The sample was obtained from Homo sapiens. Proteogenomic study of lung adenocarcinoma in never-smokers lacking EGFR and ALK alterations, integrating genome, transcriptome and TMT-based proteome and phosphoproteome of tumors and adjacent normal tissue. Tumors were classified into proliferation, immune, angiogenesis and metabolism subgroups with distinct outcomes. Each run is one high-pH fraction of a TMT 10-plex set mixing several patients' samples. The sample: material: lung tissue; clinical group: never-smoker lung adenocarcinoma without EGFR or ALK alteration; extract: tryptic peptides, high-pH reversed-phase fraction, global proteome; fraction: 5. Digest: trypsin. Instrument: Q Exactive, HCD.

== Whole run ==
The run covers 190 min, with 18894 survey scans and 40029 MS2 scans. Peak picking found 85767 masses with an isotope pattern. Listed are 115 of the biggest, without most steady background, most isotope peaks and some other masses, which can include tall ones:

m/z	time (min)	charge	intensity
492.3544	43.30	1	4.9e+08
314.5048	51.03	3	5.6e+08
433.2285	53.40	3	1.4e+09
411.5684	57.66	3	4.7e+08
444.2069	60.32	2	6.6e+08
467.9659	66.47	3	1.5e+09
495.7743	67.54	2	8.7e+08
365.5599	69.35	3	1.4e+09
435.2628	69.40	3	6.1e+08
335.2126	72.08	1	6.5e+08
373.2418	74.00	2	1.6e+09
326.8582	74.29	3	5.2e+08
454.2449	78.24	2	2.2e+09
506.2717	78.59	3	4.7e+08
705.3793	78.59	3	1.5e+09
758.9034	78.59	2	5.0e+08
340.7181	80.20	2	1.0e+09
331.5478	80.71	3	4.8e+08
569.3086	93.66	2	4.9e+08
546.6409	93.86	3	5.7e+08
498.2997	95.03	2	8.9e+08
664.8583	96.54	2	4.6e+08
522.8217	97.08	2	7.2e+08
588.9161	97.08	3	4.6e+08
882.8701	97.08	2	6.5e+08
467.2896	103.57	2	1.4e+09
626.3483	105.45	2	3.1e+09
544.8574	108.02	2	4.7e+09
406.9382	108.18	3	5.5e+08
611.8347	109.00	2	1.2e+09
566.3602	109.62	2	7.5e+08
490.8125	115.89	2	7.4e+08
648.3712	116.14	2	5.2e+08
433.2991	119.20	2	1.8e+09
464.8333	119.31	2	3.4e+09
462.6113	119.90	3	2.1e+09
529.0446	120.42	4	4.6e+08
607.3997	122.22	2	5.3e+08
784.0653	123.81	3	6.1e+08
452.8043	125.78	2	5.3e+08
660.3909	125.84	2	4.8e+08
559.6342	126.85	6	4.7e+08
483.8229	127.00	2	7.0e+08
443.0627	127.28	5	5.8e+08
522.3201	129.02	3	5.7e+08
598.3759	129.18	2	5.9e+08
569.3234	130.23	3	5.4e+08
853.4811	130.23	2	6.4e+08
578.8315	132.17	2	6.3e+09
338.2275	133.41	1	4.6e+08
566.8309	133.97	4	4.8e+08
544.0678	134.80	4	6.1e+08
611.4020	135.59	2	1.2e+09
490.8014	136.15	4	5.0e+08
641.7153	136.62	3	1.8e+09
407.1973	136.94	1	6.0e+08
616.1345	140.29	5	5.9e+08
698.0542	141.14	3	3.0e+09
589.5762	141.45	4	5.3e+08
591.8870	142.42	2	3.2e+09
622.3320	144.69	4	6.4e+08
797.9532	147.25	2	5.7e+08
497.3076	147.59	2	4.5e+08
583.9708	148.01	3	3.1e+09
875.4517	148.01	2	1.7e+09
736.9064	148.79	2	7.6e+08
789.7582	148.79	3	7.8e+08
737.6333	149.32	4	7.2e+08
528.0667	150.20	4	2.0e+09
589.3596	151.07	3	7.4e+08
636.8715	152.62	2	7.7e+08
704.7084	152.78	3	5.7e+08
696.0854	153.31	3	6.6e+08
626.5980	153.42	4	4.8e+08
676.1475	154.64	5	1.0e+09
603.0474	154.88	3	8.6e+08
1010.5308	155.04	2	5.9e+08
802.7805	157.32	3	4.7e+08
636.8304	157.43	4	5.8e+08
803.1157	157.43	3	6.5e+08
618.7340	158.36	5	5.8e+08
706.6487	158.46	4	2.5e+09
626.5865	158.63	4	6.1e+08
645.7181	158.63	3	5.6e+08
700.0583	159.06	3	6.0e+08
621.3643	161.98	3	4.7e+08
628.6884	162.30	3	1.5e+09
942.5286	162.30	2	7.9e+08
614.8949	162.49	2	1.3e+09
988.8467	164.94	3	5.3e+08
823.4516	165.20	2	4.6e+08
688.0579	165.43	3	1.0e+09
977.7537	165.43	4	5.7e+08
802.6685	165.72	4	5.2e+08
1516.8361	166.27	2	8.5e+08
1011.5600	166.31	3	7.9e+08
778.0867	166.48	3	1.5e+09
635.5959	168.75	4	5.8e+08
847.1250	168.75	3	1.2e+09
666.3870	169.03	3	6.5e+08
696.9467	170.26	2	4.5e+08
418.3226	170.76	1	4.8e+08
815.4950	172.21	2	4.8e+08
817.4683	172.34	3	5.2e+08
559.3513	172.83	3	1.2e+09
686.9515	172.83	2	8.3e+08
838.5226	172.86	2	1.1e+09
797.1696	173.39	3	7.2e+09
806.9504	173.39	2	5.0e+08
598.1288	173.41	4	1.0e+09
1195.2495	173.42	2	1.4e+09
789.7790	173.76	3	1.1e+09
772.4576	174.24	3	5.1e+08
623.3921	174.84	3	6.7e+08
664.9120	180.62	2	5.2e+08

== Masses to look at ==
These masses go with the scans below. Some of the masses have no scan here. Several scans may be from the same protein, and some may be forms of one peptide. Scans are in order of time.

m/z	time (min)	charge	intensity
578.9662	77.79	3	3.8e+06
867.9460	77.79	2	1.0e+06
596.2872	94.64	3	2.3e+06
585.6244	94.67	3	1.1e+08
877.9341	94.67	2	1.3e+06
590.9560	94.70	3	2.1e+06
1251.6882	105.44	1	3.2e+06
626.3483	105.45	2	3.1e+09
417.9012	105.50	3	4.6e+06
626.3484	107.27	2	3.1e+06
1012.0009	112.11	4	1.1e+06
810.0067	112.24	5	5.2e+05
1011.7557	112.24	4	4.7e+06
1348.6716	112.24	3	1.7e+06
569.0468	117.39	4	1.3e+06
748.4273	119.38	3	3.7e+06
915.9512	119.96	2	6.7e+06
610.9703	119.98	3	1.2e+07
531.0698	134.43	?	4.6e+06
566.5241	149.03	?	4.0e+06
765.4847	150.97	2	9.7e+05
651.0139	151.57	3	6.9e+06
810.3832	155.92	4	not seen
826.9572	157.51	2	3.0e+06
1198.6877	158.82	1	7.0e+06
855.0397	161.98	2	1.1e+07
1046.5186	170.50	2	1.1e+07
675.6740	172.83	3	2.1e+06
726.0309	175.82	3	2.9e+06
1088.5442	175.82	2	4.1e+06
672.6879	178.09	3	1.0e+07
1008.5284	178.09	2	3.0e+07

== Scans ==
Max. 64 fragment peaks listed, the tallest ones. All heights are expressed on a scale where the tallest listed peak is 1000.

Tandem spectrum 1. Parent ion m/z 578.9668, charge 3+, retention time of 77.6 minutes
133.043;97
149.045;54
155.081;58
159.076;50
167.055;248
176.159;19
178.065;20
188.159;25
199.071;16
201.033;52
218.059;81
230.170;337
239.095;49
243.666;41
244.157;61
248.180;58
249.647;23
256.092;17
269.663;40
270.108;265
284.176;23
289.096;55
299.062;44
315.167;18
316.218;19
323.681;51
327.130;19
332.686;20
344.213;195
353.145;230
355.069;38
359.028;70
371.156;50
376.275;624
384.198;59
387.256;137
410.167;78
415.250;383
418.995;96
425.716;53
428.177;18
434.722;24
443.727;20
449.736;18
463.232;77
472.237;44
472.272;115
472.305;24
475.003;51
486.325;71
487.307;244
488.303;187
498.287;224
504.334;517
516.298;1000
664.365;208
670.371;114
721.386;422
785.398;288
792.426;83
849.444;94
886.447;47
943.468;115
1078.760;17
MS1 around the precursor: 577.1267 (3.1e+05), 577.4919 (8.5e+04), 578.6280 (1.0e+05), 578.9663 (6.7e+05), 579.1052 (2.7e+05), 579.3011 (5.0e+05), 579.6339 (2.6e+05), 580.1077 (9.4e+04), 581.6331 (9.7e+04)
Potential peptides:
- (+229.16)-NATPGDTGAGC(+57.02)QK(+229.16) (confident)
Fragment ions:
immonium C(cam) 133.043
int. PG 155.081
int. TG 159.076
int. GC(+57.02) 218.059
whole tag 230.170
y2-NH3^2 244.157
int. PGD 270.108
int. C(+57.02)Q 289.096
a1 316.218
y3^2 332.686
b1 344.213
int. TPGD 371.156
y1 376.275
a2 387.256
b2 415.250
int. PGDTG 428.177
y2-H2O 486.325
y2-NH3 487.307
a3 488.303
b3-H2O 498.287
y2 504.334
b3 516.298
y3 664.365
b5 670.371
y4 721.386
b6 785.398
y5 792.426
y6 849.444
b7 886.447
b8 943.468

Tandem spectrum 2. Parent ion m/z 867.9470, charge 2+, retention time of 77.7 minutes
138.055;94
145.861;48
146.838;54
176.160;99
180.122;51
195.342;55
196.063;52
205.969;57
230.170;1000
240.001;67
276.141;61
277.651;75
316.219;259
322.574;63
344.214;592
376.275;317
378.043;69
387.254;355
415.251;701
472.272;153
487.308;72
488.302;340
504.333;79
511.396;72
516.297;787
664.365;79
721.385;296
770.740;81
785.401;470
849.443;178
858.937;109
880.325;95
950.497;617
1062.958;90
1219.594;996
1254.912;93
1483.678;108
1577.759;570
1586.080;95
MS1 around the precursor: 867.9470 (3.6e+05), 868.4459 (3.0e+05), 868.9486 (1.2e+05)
Same neutral mass as scan 1, in a different charge state and at about the same time. Shared peaks include scan 1's b2, b3, b6, y1, y2, y3, y4 and y6.
Potential peptides:
- (+229.16)-NATPGDTGAGC(+57.02)QK(+229.16) (confident)
Fragment ions:
whole tag 230.170
a1 316.219
b1 344.214
y1 376.275
a2 387.254
b2 415.251
y2-NH3 487.308
a3 488.302
y2 504.333
b3 516.297
y3 664.365
y4 721.385
b6 785.401
y6 849.443
p-H2O^2 858.937
y7 950.497
y10 1219.594

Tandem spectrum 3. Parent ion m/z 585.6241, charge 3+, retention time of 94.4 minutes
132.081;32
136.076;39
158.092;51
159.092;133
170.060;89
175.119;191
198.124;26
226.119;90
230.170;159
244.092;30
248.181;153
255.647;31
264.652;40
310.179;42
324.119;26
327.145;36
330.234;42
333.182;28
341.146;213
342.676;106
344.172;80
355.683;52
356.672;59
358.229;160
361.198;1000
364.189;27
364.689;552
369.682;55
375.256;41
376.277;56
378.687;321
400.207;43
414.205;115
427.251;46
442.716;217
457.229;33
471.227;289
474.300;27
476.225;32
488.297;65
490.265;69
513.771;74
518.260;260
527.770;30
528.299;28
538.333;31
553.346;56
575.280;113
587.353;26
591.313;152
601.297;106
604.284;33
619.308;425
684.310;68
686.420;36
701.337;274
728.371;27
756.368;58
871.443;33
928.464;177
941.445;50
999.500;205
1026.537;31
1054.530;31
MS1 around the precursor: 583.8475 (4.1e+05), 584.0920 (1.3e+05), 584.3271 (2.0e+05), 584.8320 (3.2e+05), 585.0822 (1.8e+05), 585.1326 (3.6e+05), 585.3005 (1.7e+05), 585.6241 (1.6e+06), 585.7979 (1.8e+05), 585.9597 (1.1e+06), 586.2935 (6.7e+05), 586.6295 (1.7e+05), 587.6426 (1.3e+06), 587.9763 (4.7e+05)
Potential peptides:
- (+229.16)-QC(+57.02)THAGGLPQDWR (confident)
Fragment ions:
y1-NH3 158.092
immonium W 159.092
y1 175.119
int. PQ-CO 198.124
int. PQ 226.119
whole tag 230.170
int. QD 244.092
a1 330.234
int. PQD 341.146
y2-NH3 344.172
b1 358.229
y2 361.198
b4-H2O^2 369.682
b4^2 378.687
b5^2 414.205
b6^2 442.716
b7^2 471.227
y3 476.225
a2 490.265
b2 518.260
b8^2 527.770
a3 591.313
b3-H2O 601.297
y4 604.284
b3 619.308
y5-NH3 684.310
y5 701.337
a4 728.371
b4 756.368
y7 871.443
y8 928.464
b7 941.445
y9 999.500
a8 1026.537
b8 1054.530

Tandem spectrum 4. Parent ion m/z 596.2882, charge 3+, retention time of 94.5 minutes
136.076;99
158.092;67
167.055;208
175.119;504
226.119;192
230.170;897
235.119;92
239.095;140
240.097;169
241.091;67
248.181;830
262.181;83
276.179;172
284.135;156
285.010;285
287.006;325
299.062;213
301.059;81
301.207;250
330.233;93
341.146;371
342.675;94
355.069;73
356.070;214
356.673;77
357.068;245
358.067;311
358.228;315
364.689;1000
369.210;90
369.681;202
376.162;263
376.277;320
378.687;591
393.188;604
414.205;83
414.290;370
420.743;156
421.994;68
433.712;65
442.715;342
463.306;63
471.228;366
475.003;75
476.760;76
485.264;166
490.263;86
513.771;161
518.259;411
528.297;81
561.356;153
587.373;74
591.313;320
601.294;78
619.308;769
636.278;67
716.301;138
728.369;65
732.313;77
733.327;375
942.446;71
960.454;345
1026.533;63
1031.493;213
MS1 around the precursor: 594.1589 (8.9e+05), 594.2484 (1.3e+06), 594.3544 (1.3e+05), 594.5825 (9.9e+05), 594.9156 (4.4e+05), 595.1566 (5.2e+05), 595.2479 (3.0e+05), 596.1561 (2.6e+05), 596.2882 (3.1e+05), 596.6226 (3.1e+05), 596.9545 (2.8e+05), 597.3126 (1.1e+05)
Relative to scan 3, this peptide measures about 31.99 Da heavier. The peaks in common include that scan's b1, b2, b3, b4^2, b5^2, b6^2, b7^2 and y1. Shifted by that mass: that scan's y2 to 393.188, y4 to 636.278, y5 to 733.327, y8 to 960.454, y9 to 1031.493.
Potential peptides:
- (+229.16)-QC(+57.02)THAGGLPQDW(+31.99)R (fairly confident)
Fragment ions:
y1-NH3 158.092
y1 175.119
int. PQ 226.119
whole tag 230.170
a1 330.233
int. PQD 341.146
b1 358.228
b4-H2O^2 369.681
y2-NH3 376.162
b4^2 378.687
y2 393.188
b5^2 414.205
b6-H2O^2 433.712
b6^2 442.715
b7^2 471.228
a2 490.263
b2 518.259
a3 591.313
b3-H2O 601.294
b3 619.308
y4 636.278
y5-NH3 716.301
y5 733.327
y8-H2O 942.446
y8 960.454
y9 1031.493

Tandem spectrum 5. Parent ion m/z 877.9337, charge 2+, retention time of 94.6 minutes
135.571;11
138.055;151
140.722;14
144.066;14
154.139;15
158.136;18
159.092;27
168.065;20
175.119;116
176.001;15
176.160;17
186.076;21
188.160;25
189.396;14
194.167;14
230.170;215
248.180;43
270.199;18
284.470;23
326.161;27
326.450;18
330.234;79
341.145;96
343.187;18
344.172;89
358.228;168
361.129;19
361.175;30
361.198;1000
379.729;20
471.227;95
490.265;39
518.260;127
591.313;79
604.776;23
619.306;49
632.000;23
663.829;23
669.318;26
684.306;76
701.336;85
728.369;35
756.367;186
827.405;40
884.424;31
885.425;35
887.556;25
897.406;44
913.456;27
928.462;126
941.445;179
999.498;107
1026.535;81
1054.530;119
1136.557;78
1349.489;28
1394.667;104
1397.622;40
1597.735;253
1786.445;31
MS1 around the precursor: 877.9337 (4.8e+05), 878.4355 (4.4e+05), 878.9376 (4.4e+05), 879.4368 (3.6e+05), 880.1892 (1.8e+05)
Same neutral mass as scan 3, at another charge and at about the same time. Recurring here: scan 3's b7, b7^2, b8, y1, y2, y5, y8 and y9.
Potential peptides:
- (+229.16)-QC(+57.02)THAGGLPQDWR (confident)
Fragment ions:
immonium W 159.092
y1 175.119
whole tag 230.170
a1 330.234
int. PQD 341.145
y2-H2O 343.187
y2-NH3 344.172
b1 358.228
y2 361.198
b7^2 471.227
a2 490.265
b2 518.260
a3 591.313
b3 619.306
y5-NH3 684.306
y5 701.336
a4 728.369
b4 756.367
b5 827.405
b6 884.424
b6 13C 885.425
a7 913.456
y8 928.462
b7 941.445
y9 999.498
a8 1026.535
b8 1054.530
y10 1136.557
b11 1394.667

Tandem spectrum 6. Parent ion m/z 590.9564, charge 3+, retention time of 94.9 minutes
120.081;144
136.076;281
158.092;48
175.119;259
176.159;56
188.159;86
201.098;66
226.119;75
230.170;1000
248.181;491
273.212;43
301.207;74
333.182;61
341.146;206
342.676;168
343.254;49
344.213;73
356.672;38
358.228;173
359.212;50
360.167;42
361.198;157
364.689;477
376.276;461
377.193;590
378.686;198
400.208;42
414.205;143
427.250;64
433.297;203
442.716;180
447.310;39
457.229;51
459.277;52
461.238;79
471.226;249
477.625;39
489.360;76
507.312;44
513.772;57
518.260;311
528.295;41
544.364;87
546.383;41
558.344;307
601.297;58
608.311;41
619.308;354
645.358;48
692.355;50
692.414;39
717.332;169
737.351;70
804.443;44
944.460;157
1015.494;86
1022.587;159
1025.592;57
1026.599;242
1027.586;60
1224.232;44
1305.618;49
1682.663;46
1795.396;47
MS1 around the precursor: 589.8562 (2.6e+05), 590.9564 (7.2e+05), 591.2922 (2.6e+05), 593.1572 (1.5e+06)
Relative to scan 5, this peptide measures about 15.99 Da heavier. Recurring here: scan 5's b1, b2, b3, b7^2 and y1. Moved by the same mass: scan 5's y2 to 377.193, y5 to 717.332, y8 to 944.460, y9 to 1015.494.
Potential peptides:
- (+229.16)-QC(+57.02)THAGGLPQDW(+15.99)R (leaning)
Fragment ions:
y1-NH3 158.092
y1 175.119
whole tag 230.170
int. PQD 341.146
b1 358.228
y2-NH3 360.167
y2 377.193
b4^2 378.686
b5^2 414.205
b6^2 442.716
b7^2 471.226
b2 518.260
b3-H2O 601.297
b3 619.308
y5 717.332
y8 944.460
y9 1015.494

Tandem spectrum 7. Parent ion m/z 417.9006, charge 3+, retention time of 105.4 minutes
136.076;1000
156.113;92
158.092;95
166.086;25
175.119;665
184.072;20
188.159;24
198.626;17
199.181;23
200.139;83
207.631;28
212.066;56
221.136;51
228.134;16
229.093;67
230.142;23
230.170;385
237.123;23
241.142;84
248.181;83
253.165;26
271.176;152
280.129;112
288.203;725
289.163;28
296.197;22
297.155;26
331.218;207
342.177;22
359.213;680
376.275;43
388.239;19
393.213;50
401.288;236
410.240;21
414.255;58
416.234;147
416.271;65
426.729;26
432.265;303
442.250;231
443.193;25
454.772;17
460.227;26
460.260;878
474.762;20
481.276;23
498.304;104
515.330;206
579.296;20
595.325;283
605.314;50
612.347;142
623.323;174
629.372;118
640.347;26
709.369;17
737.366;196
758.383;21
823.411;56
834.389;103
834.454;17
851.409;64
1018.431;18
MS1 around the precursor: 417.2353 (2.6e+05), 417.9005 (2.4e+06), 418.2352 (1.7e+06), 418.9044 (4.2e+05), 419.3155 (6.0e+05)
Potential peptides:
- (+229.16)-ETYNNIIR (confident)
Fragment ions:
immonium Y 136.076
y1-NH3 158.092
y1 175.119
int. NI-CO 200.139
int. NI 228.134
int. NN 229.093
whole tag 230.170
y2-NH3 271.176
y2 288.203
a1 331.218
int. NNI 342.177
b1 359.213
y3 401.288
a2 432.265
b2-H2O 442.250
b2 460.260
y4-NH3 498.304
y4 515.330
a3 595.325
b3-H2O 605.314
y5-NH3 612.347
b3 623.323
y5 629.372
a4 709.369
b4 737.366
a5 823.411
b5-NH3 834.389
b5 851.409

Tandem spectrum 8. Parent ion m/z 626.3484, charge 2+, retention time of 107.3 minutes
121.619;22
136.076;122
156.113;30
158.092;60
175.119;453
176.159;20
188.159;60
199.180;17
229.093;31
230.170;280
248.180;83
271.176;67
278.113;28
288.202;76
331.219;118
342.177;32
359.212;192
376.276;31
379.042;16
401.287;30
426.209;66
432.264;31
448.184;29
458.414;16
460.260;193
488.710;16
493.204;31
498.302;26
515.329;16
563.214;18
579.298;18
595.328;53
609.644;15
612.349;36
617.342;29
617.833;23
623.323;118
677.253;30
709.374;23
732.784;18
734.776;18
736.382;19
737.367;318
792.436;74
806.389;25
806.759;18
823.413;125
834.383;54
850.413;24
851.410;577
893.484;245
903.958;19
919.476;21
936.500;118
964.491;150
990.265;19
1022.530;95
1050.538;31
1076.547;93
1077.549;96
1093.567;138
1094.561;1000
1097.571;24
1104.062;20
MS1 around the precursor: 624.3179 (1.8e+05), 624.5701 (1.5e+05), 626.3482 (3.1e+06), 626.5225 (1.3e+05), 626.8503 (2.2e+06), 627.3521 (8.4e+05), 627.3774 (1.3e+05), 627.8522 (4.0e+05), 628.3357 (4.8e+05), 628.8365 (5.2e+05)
The same neutral mass as scan 7, at another charge, but 2 min later. The peaks in common include scan 7's b2, b3, b4, b5, y1, y2, y3 and y4.
Potential peptides:
- (+229.16)-ETYNNIIR (confident)
Fragment ions:
immonium Y 136.076
y1-NH3 158.092
y1 175.119
int. NN 229.093
whole tag 230.170
y2-NH3 271.176
int. YN 278.113
y2 288.202
a1 331.219
int. NNI 342.177
b1 359.212
y3 401.287
a2 432.264
b2 460.260
int. TYNN 493.204
y4-NH3 498.302
y4 515.329
a3 595.328
y5-NH3 612.349
p-H2O^2 617.342
p-NH3^2 617.833
b3 623.323
a4 709.374
b4 737.367
y6 792.436
a5 823.413
b5-NH3 834.383
b5 851.410
y7 893.484
a6 936.500
b6 964.491

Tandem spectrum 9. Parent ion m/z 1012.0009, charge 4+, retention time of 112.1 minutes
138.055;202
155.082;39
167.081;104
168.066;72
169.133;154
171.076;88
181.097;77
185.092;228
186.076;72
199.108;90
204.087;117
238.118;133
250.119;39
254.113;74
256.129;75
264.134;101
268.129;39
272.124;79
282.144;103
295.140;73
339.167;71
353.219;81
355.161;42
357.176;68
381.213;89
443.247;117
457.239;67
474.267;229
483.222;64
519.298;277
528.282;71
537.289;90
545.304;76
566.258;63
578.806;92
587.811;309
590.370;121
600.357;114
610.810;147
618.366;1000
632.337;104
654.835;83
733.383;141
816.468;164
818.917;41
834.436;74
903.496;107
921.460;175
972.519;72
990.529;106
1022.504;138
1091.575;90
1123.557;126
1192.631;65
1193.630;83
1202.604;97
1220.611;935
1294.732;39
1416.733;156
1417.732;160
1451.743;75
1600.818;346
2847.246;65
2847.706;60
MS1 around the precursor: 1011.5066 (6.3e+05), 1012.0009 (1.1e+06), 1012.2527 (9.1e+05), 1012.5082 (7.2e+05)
Potential peptides:
- (+229.16)-TTSVPTSSTTSTATTSTTSGPGTTPSPVPTTSTTSAPTTR picked at isotope +2 (fairly confident)
Fragment ions:
int. GP 155.082
int. PS-H2O 167.081
int. PT-H2O 181.097
int. PS 185.092
int. PT 199.108
int. PGT-H2O 238.118
int. PGT 256.129
int. PSP-H2O 264.134
int. PSP 282.144
int. PGTT 357.176
int. PSPV 381.213
y4-NH3 457.239
y4 474.267
b3 519.298
y5-NH3 528.282
y5 545.304
a4 590.370
b4-H2O 600.357
y12^2 610.810
b4 618.366
y6 632.337
y7 733.383
b6 816.468
y8 834.436
b7 903.496
y9 921.460
b8-H2O 972.519
b8 990.529
y10 1022.504
b9 1091.575
y11 1123.557
b10 1192.631
b10 13C 1193.630
y12-H2O 1202.604
y12 1220.611
y14 1416.733
y14 13C 1417.732
b13 1451.743
y16 1600.818

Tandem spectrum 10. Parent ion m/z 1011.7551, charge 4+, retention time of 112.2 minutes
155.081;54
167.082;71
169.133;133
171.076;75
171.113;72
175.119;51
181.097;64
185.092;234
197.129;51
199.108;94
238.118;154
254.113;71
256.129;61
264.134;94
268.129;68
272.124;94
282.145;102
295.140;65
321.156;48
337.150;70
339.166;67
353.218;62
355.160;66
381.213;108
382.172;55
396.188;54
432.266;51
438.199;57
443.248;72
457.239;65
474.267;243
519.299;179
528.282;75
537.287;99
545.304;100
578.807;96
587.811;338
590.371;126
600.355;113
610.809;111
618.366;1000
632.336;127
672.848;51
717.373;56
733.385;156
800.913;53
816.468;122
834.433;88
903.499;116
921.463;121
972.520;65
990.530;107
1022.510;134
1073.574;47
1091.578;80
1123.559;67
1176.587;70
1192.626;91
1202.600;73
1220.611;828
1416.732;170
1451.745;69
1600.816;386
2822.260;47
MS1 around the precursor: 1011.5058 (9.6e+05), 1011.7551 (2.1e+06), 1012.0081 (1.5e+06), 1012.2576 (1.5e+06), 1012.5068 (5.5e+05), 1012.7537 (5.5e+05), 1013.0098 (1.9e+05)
Potential peptides:
- (+229.16)-TTSVPTSSTTSTATTSTTSGPGTTPSPVPTTSTTSAPTTR picked at isotope +1 (confident)
Fragment ions:
int. GP 155.081
int. PS-H2O 167.082
int. VP-CO 169.133
int. PT-CO 171.113
y1 175.119
int. PT-H2O 181.097
int. PS 185.092
int. VP 197.129
int. PT 199.108
int. PGT-H2O 238.118
int. PGT 256.129
int. PSP-H2O 264.134
int. PSP 282.145
int. PSPV 381.213
b2 432.266
y4-NH3 457.239
y4 474.267
b3 519.299
y5-NH3 528.282
y5 545.304
a4 590.371
b4-H2O 600.355
y12^2 610.809
b4 618.366
y6 632.336
y7 733.385
y16^2 800.913
b6 816.468
y8 834.433
b7 903.499
y9 921.463
b8-H2O 972.520
b8 990.530
y10 1022.510
b9-H2O 1073.574
b9 1091.578
y11 1123.559
b10 1192.626
y12-H2O 1202.600
y12 1220.611
y14 1416.732
b13 1451.745
y16 1600.816

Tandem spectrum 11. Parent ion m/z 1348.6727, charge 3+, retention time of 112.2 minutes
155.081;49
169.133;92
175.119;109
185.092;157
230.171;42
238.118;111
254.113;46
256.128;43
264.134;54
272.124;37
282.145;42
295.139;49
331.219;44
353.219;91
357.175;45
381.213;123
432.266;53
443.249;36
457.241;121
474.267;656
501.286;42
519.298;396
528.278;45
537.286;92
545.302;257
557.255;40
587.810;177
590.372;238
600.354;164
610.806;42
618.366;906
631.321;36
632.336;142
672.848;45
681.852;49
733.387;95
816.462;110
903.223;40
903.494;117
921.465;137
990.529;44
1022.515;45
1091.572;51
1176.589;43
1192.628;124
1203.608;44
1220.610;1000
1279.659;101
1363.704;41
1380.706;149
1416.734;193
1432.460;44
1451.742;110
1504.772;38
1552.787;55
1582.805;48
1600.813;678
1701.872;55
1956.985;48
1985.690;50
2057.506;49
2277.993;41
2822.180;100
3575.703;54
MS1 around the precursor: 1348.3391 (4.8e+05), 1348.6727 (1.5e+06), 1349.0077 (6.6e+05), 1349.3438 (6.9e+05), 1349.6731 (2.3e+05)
Potential peptides:
- (+229.16)-TTSVPTSSTTSTATTSTTSGPGTTPSPVPTTSTTSAPTTR picked at isotope +1 (confident)
Fragment ions:
int. GP 155.081
y1 175.119
int. PS 185.092
whole tag 230.171
int. PGT-H2O 238.118
int. PGT 256.128
int. PSP-H2O 264.134
int. PSP 282.145
b1 331.219
int. PGTT 357.175
int. PSPV 381.213
b2 432.266
y4-NH3 457.241
y4 474.267
b3-H2O 501.286
b3 519.298
y5-NH3 528.278
y5 545.302
a4 590.372
b4-H2O 600.354
y12^2 610.806
b4 618.366
y6 632.336
y7 733.387
b6 816.462
b7 903.494
y9 921.465
b8 990.529
y10 1022.515
b9 1091.572
b10 1192.628
y12 1220.610
b11 1279.659
b12 1380.706
y14 1416.734
b13 1451.742
b14 1552.787
y16-H2O 1582.805
y16 1600.813
y17 1701.872
y20 1956.985

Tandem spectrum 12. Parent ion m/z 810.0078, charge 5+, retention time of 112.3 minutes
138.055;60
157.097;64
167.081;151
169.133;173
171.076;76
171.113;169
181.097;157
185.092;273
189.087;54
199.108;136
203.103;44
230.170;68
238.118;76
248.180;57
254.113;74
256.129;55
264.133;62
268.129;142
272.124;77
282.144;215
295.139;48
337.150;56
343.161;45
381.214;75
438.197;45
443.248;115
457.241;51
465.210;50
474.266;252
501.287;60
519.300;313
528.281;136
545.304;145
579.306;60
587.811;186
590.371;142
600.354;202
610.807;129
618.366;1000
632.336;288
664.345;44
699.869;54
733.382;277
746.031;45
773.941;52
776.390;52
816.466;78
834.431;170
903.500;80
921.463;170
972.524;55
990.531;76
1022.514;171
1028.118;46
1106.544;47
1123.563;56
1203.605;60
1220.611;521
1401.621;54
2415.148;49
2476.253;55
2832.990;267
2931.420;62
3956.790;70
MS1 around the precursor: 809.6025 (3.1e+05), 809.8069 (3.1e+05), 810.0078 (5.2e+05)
Potential peptides:
- (+229.16)-TTSVPTSSTTSTATTSTTSGPGTTPSPVPTTSTTSAPTTR picked at isotope +3 (fairly confident)
Fragment ions:
int. PS-CO 157.097
int. PS-H2O 167.081
int. TS-H2O 171.076
int. PT-CO 171.113
int. PT-H2O 181.097
int. PS 185.092
int. TS 189.087
int. PT 199.108
int. TT 203.103
whole tag 230.170
int. PGT-H2O 238.118
int. PGT 256.129
int. PSP-H2O 264.133
int. PSP 282.144
int. TSGP 343.161
int. PSPV 381.214
y4-NH3 457.241
y4 474.266
b3-H2O 501.287
b3 519.300
y5-NH3 528.281
y5 545.304
a4 590.371
b4-H2O 600.354
y12^2 610.807
b4 618.366
y6 632.336
y14-H2O^2 699.869
y7 733.382
b6 816.466
y8 834.431
b7 903.500
y9 921.463
b8-H2O 972.524
b8 990.531
y10 1022.514
y11 1123.563
y12 1220.611

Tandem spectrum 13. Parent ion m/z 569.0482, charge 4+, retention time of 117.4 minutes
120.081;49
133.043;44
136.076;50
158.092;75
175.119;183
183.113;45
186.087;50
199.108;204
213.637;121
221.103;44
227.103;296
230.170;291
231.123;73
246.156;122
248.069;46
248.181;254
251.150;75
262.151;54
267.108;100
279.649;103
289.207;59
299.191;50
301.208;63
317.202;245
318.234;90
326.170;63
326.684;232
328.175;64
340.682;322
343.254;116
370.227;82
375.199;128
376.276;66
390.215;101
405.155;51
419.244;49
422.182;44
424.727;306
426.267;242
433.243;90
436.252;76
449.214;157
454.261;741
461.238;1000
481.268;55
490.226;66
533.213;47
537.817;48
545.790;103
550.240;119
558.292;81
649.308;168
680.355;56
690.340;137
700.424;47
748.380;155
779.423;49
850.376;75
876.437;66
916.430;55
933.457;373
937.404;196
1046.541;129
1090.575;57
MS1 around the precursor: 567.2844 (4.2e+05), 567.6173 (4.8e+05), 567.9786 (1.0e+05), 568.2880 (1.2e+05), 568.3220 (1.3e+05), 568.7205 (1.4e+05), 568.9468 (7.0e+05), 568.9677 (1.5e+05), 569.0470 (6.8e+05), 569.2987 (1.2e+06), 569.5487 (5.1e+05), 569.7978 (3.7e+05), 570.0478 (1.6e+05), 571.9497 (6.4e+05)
Potential peptides:
- (+229.16)-SHPEVS(-18.01)IEHLGQVVQC(+57.02)SR (fairly confident)
Fragment ions:
immonium C(cam) 133.043
y1-NH3 158.092
y1 175.119
int. S(-18.01)I 183.113
int. GQ 186.087
int. PE-CO 199.108
int. PE 227.103
whole tag 230.170
int. C(+57.02)S 248.069
int. HL 251.150
y2 262.151
y4-NH3^2 267.108
a1 289.207
b1 317.202
int. PEV 326.170
b4^2 340.682
b5^2 390.215
y3-NH3 405.155
y3 422.182
b6^2 424.727
a2 426.267
b2-H2O 436.252
int. S(-18.01)IEH 449.214
b2 454.261
b7^2 481.268
y4-NH3 533.213
b8^2 545.790
y4 550.240
y5 649.308
b4 680.355
y6 748.380
b5 779.423
y7 876.437
y8-NH3 916.430
y8 933.457
y9 1046.541
b8 1090.575

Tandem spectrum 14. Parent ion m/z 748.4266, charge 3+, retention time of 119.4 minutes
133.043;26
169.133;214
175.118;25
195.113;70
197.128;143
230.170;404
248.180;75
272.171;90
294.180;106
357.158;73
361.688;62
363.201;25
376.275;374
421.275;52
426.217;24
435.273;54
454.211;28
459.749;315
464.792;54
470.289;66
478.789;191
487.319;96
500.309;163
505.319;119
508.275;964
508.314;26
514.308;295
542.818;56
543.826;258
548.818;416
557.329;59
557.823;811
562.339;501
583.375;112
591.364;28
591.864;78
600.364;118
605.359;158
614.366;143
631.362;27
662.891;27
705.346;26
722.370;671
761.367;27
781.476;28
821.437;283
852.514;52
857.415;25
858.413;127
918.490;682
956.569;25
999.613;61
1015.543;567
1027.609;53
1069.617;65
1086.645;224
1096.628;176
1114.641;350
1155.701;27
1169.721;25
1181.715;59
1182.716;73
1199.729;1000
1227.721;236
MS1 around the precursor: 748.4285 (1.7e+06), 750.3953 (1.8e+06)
Potential peptides:
- (+229.16)-TRLPTASASLPPVC(+57.02)GEK(+229.16) picked at isotope +1 (confident)
Fragment ions:
immonium C(cam) 133.043
int. PV-CO 169.133
int. PP 195.113
int. PV 197.128
whole tag 230.170
int. PPV 294.180
int. PVC(+57.02) 357.158
y4^2 361.688
y1 376.275
b6^2 435.273
int. PPVC(+57.02) 454.211
y6^2 459.749
b2-NH3 470.289
b7^2 478.789
b2 487.319
y2 505.319
y7^2 508.275
b8^2 514.308
b9-H2O^2 548.818
b9^2 557.823
y3 562.339
b3-NH3 583.375
b10-H2O^2 605.359
b10^2 614.366
b11^2 662.891
y4-NH3 705.346
y4 722.370
b5-NH3 781.476
y5 821.437
b6-NH3 852.514
y6 918.490
b7 956.569
a8 999.613
y7 1015.543
b8 1027.609
a9 1086.645
b9-H2O 1096.628
b9 1114.641
a10 1199.729
b10 1227.721

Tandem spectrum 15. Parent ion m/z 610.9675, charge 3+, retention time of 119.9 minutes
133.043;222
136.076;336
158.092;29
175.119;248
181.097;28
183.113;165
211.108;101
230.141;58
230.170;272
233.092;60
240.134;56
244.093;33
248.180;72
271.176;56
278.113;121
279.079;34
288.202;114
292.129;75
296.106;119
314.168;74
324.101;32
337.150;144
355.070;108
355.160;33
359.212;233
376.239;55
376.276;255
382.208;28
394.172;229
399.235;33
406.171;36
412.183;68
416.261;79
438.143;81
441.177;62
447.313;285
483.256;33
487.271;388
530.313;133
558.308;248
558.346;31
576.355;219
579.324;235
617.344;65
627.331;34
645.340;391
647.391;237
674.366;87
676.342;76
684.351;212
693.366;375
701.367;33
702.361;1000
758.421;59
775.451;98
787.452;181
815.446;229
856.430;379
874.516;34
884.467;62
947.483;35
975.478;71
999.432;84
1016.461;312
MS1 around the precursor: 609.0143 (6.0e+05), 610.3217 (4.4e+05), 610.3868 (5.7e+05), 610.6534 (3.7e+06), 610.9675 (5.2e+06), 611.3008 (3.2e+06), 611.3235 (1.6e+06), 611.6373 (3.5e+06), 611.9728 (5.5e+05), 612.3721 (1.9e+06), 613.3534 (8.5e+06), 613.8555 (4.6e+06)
Potential peptides:
- (+229.16)-EQASGLC(+57.02)YNYQIR (fairly confident)
Fragment ions:
immonium C(cam) 133.043
immonium Y 136.076
y1-NH3 158.092
y1 175.119
whole tag 230.170
y2-NH3 271.176
int. YN 278.113
y2 288.202
int. YQ 292.129
int. C(+57.02)Y-CO 296.106
int. C(+57.02)Y 324.101
b1 359.212
y3-NH3 399.235
int. NYQ 406.171
y3 416.261
int. C(+57.02)YN 438.143
int. YNY 441.177
b2 487.271
a3 530.313
b3 558.308
y4 579.324
a4 617.344
b4-H2O 627.331
b4 645.340
a5 674.366
y5-NH3 676.342
b5-H2O 684.351
y5 693.366
b5 702.361
a6 787.452
b6 815.446
y6 856.430
a7 947.483
b7 975.478
y7-NH3 999.432
y7 1016.461

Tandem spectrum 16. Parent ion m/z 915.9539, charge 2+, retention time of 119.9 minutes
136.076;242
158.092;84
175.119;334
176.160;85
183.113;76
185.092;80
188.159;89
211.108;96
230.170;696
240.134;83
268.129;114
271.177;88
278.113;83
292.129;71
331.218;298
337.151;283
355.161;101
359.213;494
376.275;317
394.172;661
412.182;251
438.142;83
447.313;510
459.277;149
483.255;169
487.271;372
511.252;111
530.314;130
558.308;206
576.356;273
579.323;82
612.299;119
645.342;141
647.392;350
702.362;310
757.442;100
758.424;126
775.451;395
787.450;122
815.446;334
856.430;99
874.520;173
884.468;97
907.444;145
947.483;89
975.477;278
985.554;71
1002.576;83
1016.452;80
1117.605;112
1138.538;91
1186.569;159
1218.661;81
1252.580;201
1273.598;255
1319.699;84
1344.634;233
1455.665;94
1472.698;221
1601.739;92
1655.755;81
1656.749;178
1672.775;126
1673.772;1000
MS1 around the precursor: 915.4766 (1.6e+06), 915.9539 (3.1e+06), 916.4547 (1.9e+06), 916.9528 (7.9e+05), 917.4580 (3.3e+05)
The same neutral mass as scan 15, at another charge and at about the same time. Shared peaks include that scan's b4, b5, b6, b7, y1, y4, y6 and y7.
Potential peptides:
- (+229.16)-EQASGLC(+57.02)YNYQIR (confident)
Fragment ions:
immonium Y 136.076
y1-NH3 158.092
y1 175.119
whole tag 230.170
y2-NH3 271.177
a1 331.218
b1 359.213
int. C(+57.02)YN 438.142
a2 459.277
b2 487.271
a3 530.314
b3 558.308
y4 579.323
b4 645.342
b5 702.362
a6 787.450
b6 815.446
y6 856.430
p-NH3^2 907.444
a7 947.483
b7 975.477
y7 1016.452
b8 1138.538
y9 1186.569
b9 1252.580
y10 1273.598
y11 1344.634
y12-NH3 1455.665
y12 1472.698

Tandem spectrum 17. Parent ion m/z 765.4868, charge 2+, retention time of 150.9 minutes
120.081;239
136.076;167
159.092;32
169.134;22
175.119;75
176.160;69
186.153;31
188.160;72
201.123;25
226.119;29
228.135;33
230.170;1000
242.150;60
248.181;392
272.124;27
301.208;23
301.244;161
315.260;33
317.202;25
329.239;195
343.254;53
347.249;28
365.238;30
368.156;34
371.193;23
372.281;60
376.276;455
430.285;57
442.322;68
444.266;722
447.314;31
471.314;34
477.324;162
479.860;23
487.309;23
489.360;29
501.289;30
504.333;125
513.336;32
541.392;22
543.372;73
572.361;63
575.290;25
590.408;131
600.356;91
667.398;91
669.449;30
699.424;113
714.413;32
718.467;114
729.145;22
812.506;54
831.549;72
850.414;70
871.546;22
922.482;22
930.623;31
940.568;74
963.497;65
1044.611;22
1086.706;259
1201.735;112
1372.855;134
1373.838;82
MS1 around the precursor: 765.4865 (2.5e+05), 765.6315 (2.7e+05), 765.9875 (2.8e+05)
Potential peptides:
- (+229.16)-VDGVVIQLTK(+229.16) (confident)
Fragment ions:
whole tag 230.170
int. IQ 242.150
int. DGV 272.124
a1 301.244
b1 329.239
int. DGVV 371.193
y1 376.276
b2 444.266
y2 477.324
b3 501.289
a4 572.361
y3 590.408
b4 600.356
b5 699.424
y4 718.467
b6 812.506
y5 831.549
y6 930.623
b7 940.568
y8 1086.706
y9 1201.735

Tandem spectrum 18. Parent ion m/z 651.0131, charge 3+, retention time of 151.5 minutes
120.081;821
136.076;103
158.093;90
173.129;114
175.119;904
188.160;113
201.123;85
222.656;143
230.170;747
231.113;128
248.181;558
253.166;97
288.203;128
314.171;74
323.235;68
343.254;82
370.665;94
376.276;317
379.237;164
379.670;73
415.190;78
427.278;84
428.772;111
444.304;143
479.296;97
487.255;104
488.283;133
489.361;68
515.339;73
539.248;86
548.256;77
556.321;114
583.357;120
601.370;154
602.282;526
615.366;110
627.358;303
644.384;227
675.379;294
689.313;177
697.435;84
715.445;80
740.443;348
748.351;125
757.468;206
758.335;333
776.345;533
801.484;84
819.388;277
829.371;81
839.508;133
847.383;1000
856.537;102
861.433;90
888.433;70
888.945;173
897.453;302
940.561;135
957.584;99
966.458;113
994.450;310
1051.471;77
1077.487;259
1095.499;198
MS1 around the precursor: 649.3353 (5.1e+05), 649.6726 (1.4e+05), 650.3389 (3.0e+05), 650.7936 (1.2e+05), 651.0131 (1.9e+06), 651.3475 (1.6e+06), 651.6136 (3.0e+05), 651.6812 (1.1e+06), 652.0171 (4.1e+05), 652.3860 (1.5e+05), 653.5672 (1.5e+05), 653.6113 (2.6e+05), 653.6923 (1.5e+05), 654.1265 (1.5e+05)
Potential peptides:
- (+229.16)-PC(+57.02)DSSAFTVLAELRR (confident)
Fragment ions:
immonium F 120.081
y1-NH3 158.093
int. TV-CO 173.129
y1 175.119
int. TV 201.123
y3^2 222.656
whole tag 230.170
int. LAE 314.171
y6^2 379.237
y3-NH3 427.278
y7^2 428.772
y3 444.304
y8^2 479.296
b2 487.255
y4-NH3 556.321
b3 602.282
y5-NH3 627.358
y5 644.384
y12^2 675.379
b4 689.313
y6-NH3 740.443
a5 748.351
y6 757.468
b5-H2O 758.335
b5 776.345
a6 819.388
b6-H2O 829.371
y7-NH3 839.508
b6 847.383
y7 856.537
y8-NH3 940.561
y8 957.584
a7 966.458
b7 994.450
b8-H2O 1077.487
b8 1095.499

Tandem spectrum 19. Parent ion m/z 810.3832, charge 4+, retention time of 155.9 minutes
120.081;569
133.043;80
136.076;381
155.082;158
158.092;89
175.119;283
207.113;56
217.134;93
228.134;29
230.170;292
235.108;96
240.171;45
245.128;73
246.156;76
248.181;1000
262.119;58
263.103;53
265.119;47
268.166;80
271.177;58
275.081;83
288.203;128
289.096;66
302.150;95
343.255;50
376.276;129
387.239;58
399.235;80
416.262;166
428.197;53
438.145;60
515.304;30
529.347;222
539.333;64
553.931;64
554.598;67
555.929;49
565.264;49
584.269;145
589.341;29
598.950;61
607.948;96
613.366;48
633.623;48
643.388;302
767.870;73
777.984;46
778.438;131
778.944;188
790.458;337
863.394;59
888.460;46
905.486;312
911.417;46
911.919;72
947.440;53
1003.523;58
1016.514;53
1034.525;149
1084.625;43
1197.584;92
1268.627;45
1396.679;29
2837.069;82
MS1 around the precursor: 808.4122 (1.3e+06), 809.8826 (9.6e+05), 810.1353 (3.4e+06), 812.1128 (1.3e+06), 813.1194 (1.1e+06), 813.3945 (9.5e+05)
Potential peptides:
- (+229.16)-FPGLC(+57.02)NYVFSEHC(+57.02)GAAYEDFNIQLR picked at isotope +2 (leaning)
- (+229.16)-FPGLC(+57.02)N(+0.98)YVFSEHC(+57.02)GAAYEDFNIQLR picked at isotope +1 (doubtful)
The 1 Da shift has two readings: isotope or deamidation.
Fragment ions for the first candidate:
immonium F 120.081
immonium C(cam) 133.043
immonium Y 136.076
int. PG 155.082
y1-NH3 158.092
y1 175.119
int. FS-CO 207.113
int. NI 228.134
whole tag 230.170
int. FS 235.108
int. FN 262.119
int. DF 263.103
int. PGL 268.166
y2-NH3 271.177
int. C(+57.02)N 275.081
y2 288.203
int. C(+57.02)GA 289.096
y3-NH3 399.235
y3 416.262
int. PGLC(+57.02) 428.197
int. C(+57.02)NY 438.145
y4 529.347
y14^3 565.264
y5 643.388
y6 790.458
y7-NH3 888.460
y7 905.486
y15^2 911.919
y8-H2O 1016.514
y8 1034.525
y9 1197.584
y10 1268.627
y12 1396.679

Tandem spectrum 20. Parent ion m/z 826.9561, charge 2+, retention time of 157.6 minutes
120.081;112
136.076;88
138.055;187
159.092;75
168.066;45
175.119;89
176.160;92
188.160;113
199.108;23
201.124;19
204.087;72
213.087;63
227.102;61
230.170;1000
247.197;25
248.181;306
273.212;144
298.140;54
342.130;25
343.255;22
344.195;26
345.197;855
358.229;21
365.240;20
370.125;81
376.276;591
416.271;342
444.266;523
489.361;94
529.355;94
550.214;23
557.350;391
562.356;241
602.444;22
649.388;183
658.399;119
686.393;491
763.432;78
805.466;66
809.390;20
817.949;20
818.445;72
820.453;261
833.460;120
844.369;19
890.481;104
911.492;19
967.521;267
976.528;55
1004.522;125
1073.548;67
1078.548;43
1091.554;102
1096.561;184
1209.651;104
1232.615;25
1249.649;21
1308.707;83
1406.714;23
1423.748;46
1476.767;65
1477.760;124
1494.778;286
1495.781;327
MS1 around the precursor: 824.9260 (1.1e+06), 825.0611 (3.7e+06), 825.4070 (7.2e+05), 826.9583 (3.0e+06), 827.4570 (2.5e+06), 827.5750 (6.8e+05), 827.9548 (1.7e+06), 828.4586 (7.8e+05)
Potential peptides:
- (+229.16)-DVLEFGNSWK(+229.16) (confident)
Fragment ions:
immonium F 120.081
immonium W 159.092
whole tag 230.170
b1 345.197
y1 376.276
a2 416.271
b2 444.266
a3 529.355
b3 557.350
y2 562.356
y3 649.388
a4 658.399
b4 686.393
y4 763.432
a5 805.466
p-H2O^2 817.949
p-NH3^2 818.445
y5 820.453
b5 833.460
b6 890.481
y6 967.521
a7 976.528
b7 1004.522
b8-H2O 1073.548
y7-H2O 1078.548
b8 1091.554
y7 1096.561
y8 1209.651
y9 1308.707

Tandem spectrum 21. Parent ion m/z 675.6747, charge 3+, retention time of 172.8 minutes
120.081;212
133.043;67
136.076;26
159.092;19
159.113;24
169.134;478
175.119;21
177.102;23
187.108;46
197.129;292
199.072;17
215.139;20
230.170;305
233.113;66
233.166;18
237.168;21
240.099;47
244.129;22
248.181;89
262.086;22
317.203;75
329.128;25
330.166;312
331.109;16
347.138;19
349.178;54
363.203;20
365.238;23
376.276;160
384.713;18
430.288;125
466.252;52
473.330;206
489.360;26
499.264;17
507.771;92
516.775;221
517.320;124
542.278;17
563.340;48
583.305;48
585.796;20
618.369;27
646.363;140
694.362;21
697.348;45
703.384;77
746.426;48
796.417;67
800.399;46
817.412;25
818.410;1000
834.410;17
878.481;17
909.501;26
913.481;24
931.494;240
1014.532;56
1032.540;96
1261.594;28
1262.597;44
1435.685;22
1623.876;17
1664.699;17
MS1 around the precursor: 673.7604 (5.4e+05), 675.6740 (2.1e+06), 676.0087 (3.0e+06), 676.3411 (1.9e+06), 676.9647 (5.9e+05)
Potential peptides:
- (+229.16)-SLSEGDITC(+57.02)SVGFIPVD (confident)
Fragment ions:
immonium F 120.081
immonium C(cam) 133.043
int. SV-CO 159.113
int. PV-CO 169.134
int. SV 187.108
int. PV 197.129
int. IT 215.139
whole tag 230.170
y2 233.113
int. SVG 244.129
int. TC(+57.02) 262.086
b1 317.203
int. C(+57.02)SV-H2O 329.128
y3 330.166
int. C(+57.02)SV 347.138
b2 430.288
b3 517.320
a4 618.369
b4 646.363
b5 703.384
b6-H2O 800.399
b6 818.410
b7-H2O 913.481
b7 931.494
b8-H2O 1014.532
b8 1032.540
b10-H2O 1261.594
b12 1435.685

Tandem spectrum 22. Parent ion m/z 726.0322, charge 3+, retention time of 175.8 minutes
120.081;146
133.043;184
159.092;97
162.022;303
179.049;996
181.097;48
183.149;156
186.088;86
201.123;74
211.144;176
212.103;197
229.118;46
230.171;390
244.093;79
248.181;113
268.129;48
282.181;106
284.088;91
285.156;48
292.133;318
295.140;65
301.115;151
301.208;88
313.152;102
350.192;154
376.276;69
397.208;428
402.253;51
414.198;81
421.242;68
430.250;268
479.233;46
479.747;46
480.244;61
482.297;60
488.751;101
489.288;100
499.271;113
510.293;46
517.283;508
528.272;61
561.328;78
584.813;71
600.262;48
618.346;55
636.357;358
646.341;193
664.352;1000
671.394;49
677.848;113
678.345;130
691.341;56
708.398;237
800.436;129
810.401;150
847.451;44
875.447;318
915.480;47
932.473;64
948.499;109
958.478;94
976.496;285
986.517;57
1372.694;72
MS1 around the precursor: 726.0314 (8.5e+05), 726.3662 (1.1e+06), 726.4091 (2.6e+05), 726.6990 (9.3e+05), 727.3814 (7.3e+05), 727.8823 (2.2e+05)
Potential peptides:
- (+229.16)-AESFPNTPLADLGQDVIC(+57.02) (confident)
Fragment ions:
immonium F 120.081
immonium C(cam) 133.043
y1 179.049
int. PL-CO 183.149
int. GQ 186.088
int. DL-CO 201.123
int. PL 211.144
int. PN 212.103
int. DL 229.118
whole tag 230.171
int. QD 244.093
int. PLA 282.181
y2 292.133
int. PNT-H2O 295.140
int. GQD 301.115
b1 301.208
int. PNT 313.152
int. PLAD 397.208
a2 402.253
int. DLGQ 414.198
b2 430.250
a3 489.288
b3-H2O 499.271
int. PLADL 510.293
b3 517.283
a4 636.357
b4-H2O 646.341
b4 664.352
a6 847.451
b6 875.447
a7 948.499
b7-H2O 958.478
b7 976.496
b11 1372.694

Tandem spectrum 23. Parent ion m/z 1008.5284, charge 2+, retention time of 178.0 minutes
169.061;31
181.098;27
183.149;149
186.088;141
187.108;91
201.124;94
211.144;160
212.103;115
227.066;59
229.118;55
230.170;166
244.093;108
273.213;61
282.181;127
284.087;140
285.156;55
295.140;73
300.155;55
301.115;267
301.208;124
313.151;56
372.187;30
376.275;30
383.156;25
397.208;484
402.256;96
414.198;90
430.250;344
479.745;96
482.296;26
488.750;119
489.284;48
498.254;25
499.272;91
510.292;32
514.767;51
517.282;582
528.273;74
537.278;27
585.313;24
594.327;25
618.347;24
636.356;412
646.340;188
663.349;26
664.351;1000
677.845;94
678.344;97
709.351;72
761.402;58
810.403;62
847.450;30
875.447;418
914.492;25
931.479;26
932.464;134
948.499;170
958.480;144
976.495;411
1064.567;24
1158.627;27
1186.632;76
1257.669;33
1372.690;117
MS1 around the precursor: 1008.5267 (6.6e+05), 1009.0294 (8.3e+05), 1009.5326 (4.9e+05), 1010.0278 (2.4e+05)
Compared with scan 22, this peptide measures about 160.03 Da lighter. Shared peaks include scan 22's b1, b2, b3, b4, b6, b7 and b11.
Potential peptides:
- (+229.16)-AESFPNTPLADLGQDVI (confident)
Fragment ions:
int. PL-CO 183.149
int. GQ 186.088
int. DL-CO 201.124
int. PL 211.144
int. PN 212.103
int. DL 229.118
whole tag 230.170
int. QD 244.093
a1 273.213
int. PLA 282.181
int. PNT-H2O 295.140
int. LAD 300.155
int. GQD 301.115
b1 301.208
int. PNT 313.151
int. PLAD 397.208
a2 402.256
int. DLGQ 414.198
b2 430.250
a3 489.284
b3-H2O 499.272
int. PLADL 510.292
b3 517.282
int. PNTPLA 594.327
a4 636.356
b4-H2O 646.340
b4 664.351
b5 761.402
a6 847.450
b6 875.447
a7 948.499
b7-H2O 958.480
b7 976.495
b9 1186.632
b10 1257.669
b11 1372.690

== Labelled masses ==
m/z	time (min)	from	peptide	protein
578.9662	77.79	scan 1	(+229.16)-NATPGDTGAGC(+57.02)QK(+229.16)	MUC5AC
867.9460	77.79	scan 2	(+229.16)-NATPGDTGAGC(+57.02)QK(+229.16)	MUC5AC
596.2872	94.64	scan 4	(+229.16)-QC(+57.02)THAGGLPQDW(+31.99)R	MUC5AC
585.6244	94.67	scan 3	(+229.16)-QC(+57.02)THAGGLPQDWR	MUC5AC
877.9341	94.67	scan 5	(+229.16)-QC(+57.02)THAGGLPQDWR	MUC5AC
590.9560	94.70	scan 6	(+229.16)-QC(+57.02)THAGGLPQDW(+15.99)R (uncertain)	MUC5AC, if the peptide is right
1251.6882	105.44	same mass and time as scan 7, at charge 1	(+229.16)-ETYNNIIR	MUC5AC
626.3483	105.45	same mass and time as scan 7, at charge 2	(+229.16)-ETYNNIIR	MUC5AC
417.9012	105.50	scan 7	(+229.16)-ETYNNIIR	MUC5AC
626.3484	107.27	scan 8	(+229.16)-ETYNNIIR	MUC5AC
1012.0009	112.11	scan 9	(+229.16)-TTSVPTSSTTSTATTSTTSGPGTTPSPVPTTSTTSAPTTR picked at isotope +2	MUC5AC
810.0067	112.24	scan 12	(+229.16)-TTSVPTSSTTSTATTSTTSGPGTTPSPVPTTSTTSAPTTR picked at isotope +3	MUC5AC
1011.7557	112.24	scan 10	(+229.16)-TTSVPTSSTTSTATTSTTSGPGTTPSPVPTTSTTSAPTTR picked at isotope +1	MUC5AC
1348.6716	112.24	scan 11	(+229.16)-TTSVPTSSTTSTATTSTTSGPGTTPSPVPTTSTTSAPTTR picked at isotope +1	MUC5AC
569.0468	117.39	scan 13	(+229.16)-SHPEVS(-18.01)IEHLGQVVQC(+57.02)SR	MUC5AC
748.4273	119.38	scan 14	(+229.16)-TRLPTASASLPPVC(+57.02)GEK(+229.16) picked at isotope +1	MUC5AC
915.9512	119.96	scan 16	(+229.16)-EQASGLC(+57.02)YNYQIR	MUC5AC
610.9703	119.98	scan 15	(+229.16)-EQASGLC(+57.02)YNYQIR	MUC5AC
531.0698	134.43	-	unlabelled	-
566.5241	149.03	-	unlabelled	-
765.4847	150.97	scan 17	(+229.16)-VDGVVIQLTK(+229.16)	MUC5AC
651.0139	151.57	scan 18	(+229.16)-PC(+57.02)DSSAFTVLAELRR	MUC5AC
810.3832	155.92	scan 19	(+229.16)-FPGLC(+57.02)NYVFSEHC(+57.02)GAAYEDFNIQLR picked at isotope +2 (uncertain)	MUC5AC
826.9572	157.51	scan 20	(+229.16)-DVLEFGNSWK(+229.16)	MUC5AC
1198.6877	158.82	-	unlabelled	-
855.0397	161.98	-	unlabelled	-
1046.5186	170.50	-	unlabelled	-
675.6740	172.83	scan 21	(+229.16)-SLSEGDITC(+57.02)SVGFIPVD	MUC5AC
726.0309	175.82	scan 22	(+229.16)-AESFPNTPLADLGQDVIC(+57.02)	MUC5AC
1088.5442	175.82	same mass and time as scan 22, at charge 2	(+229.16)-AESFPNTPLADLGQDVIC(+57.02)	MUC5AC
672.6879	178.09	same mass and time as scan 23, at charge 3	(+229.16)-AESFPNTPLADLGQDVI	MUC5AC
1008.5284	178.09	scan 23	(+229.16)-AESFPNTPLADLGQDVI	MUC5AC

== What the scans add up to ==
- Scans 1, 2, 3, 4, 5, 7, 8, 9, 10, 11, 12, 13, 14, 15, 16, 17, 18, 19, 20, 21, 22 and 23: 14 peptides of Mucin-5AC (MUC5AC, P98088). These scans cover residues 99-123, 140-149, 317-329, 463-477, 723-739, 813-825, 1057-1066, 1370-1386, 1460-1472, 1626-1643, 1768-1775, 1796-1813 and 2860-2899 of its 5654 residues. Scan 6 may belong here too.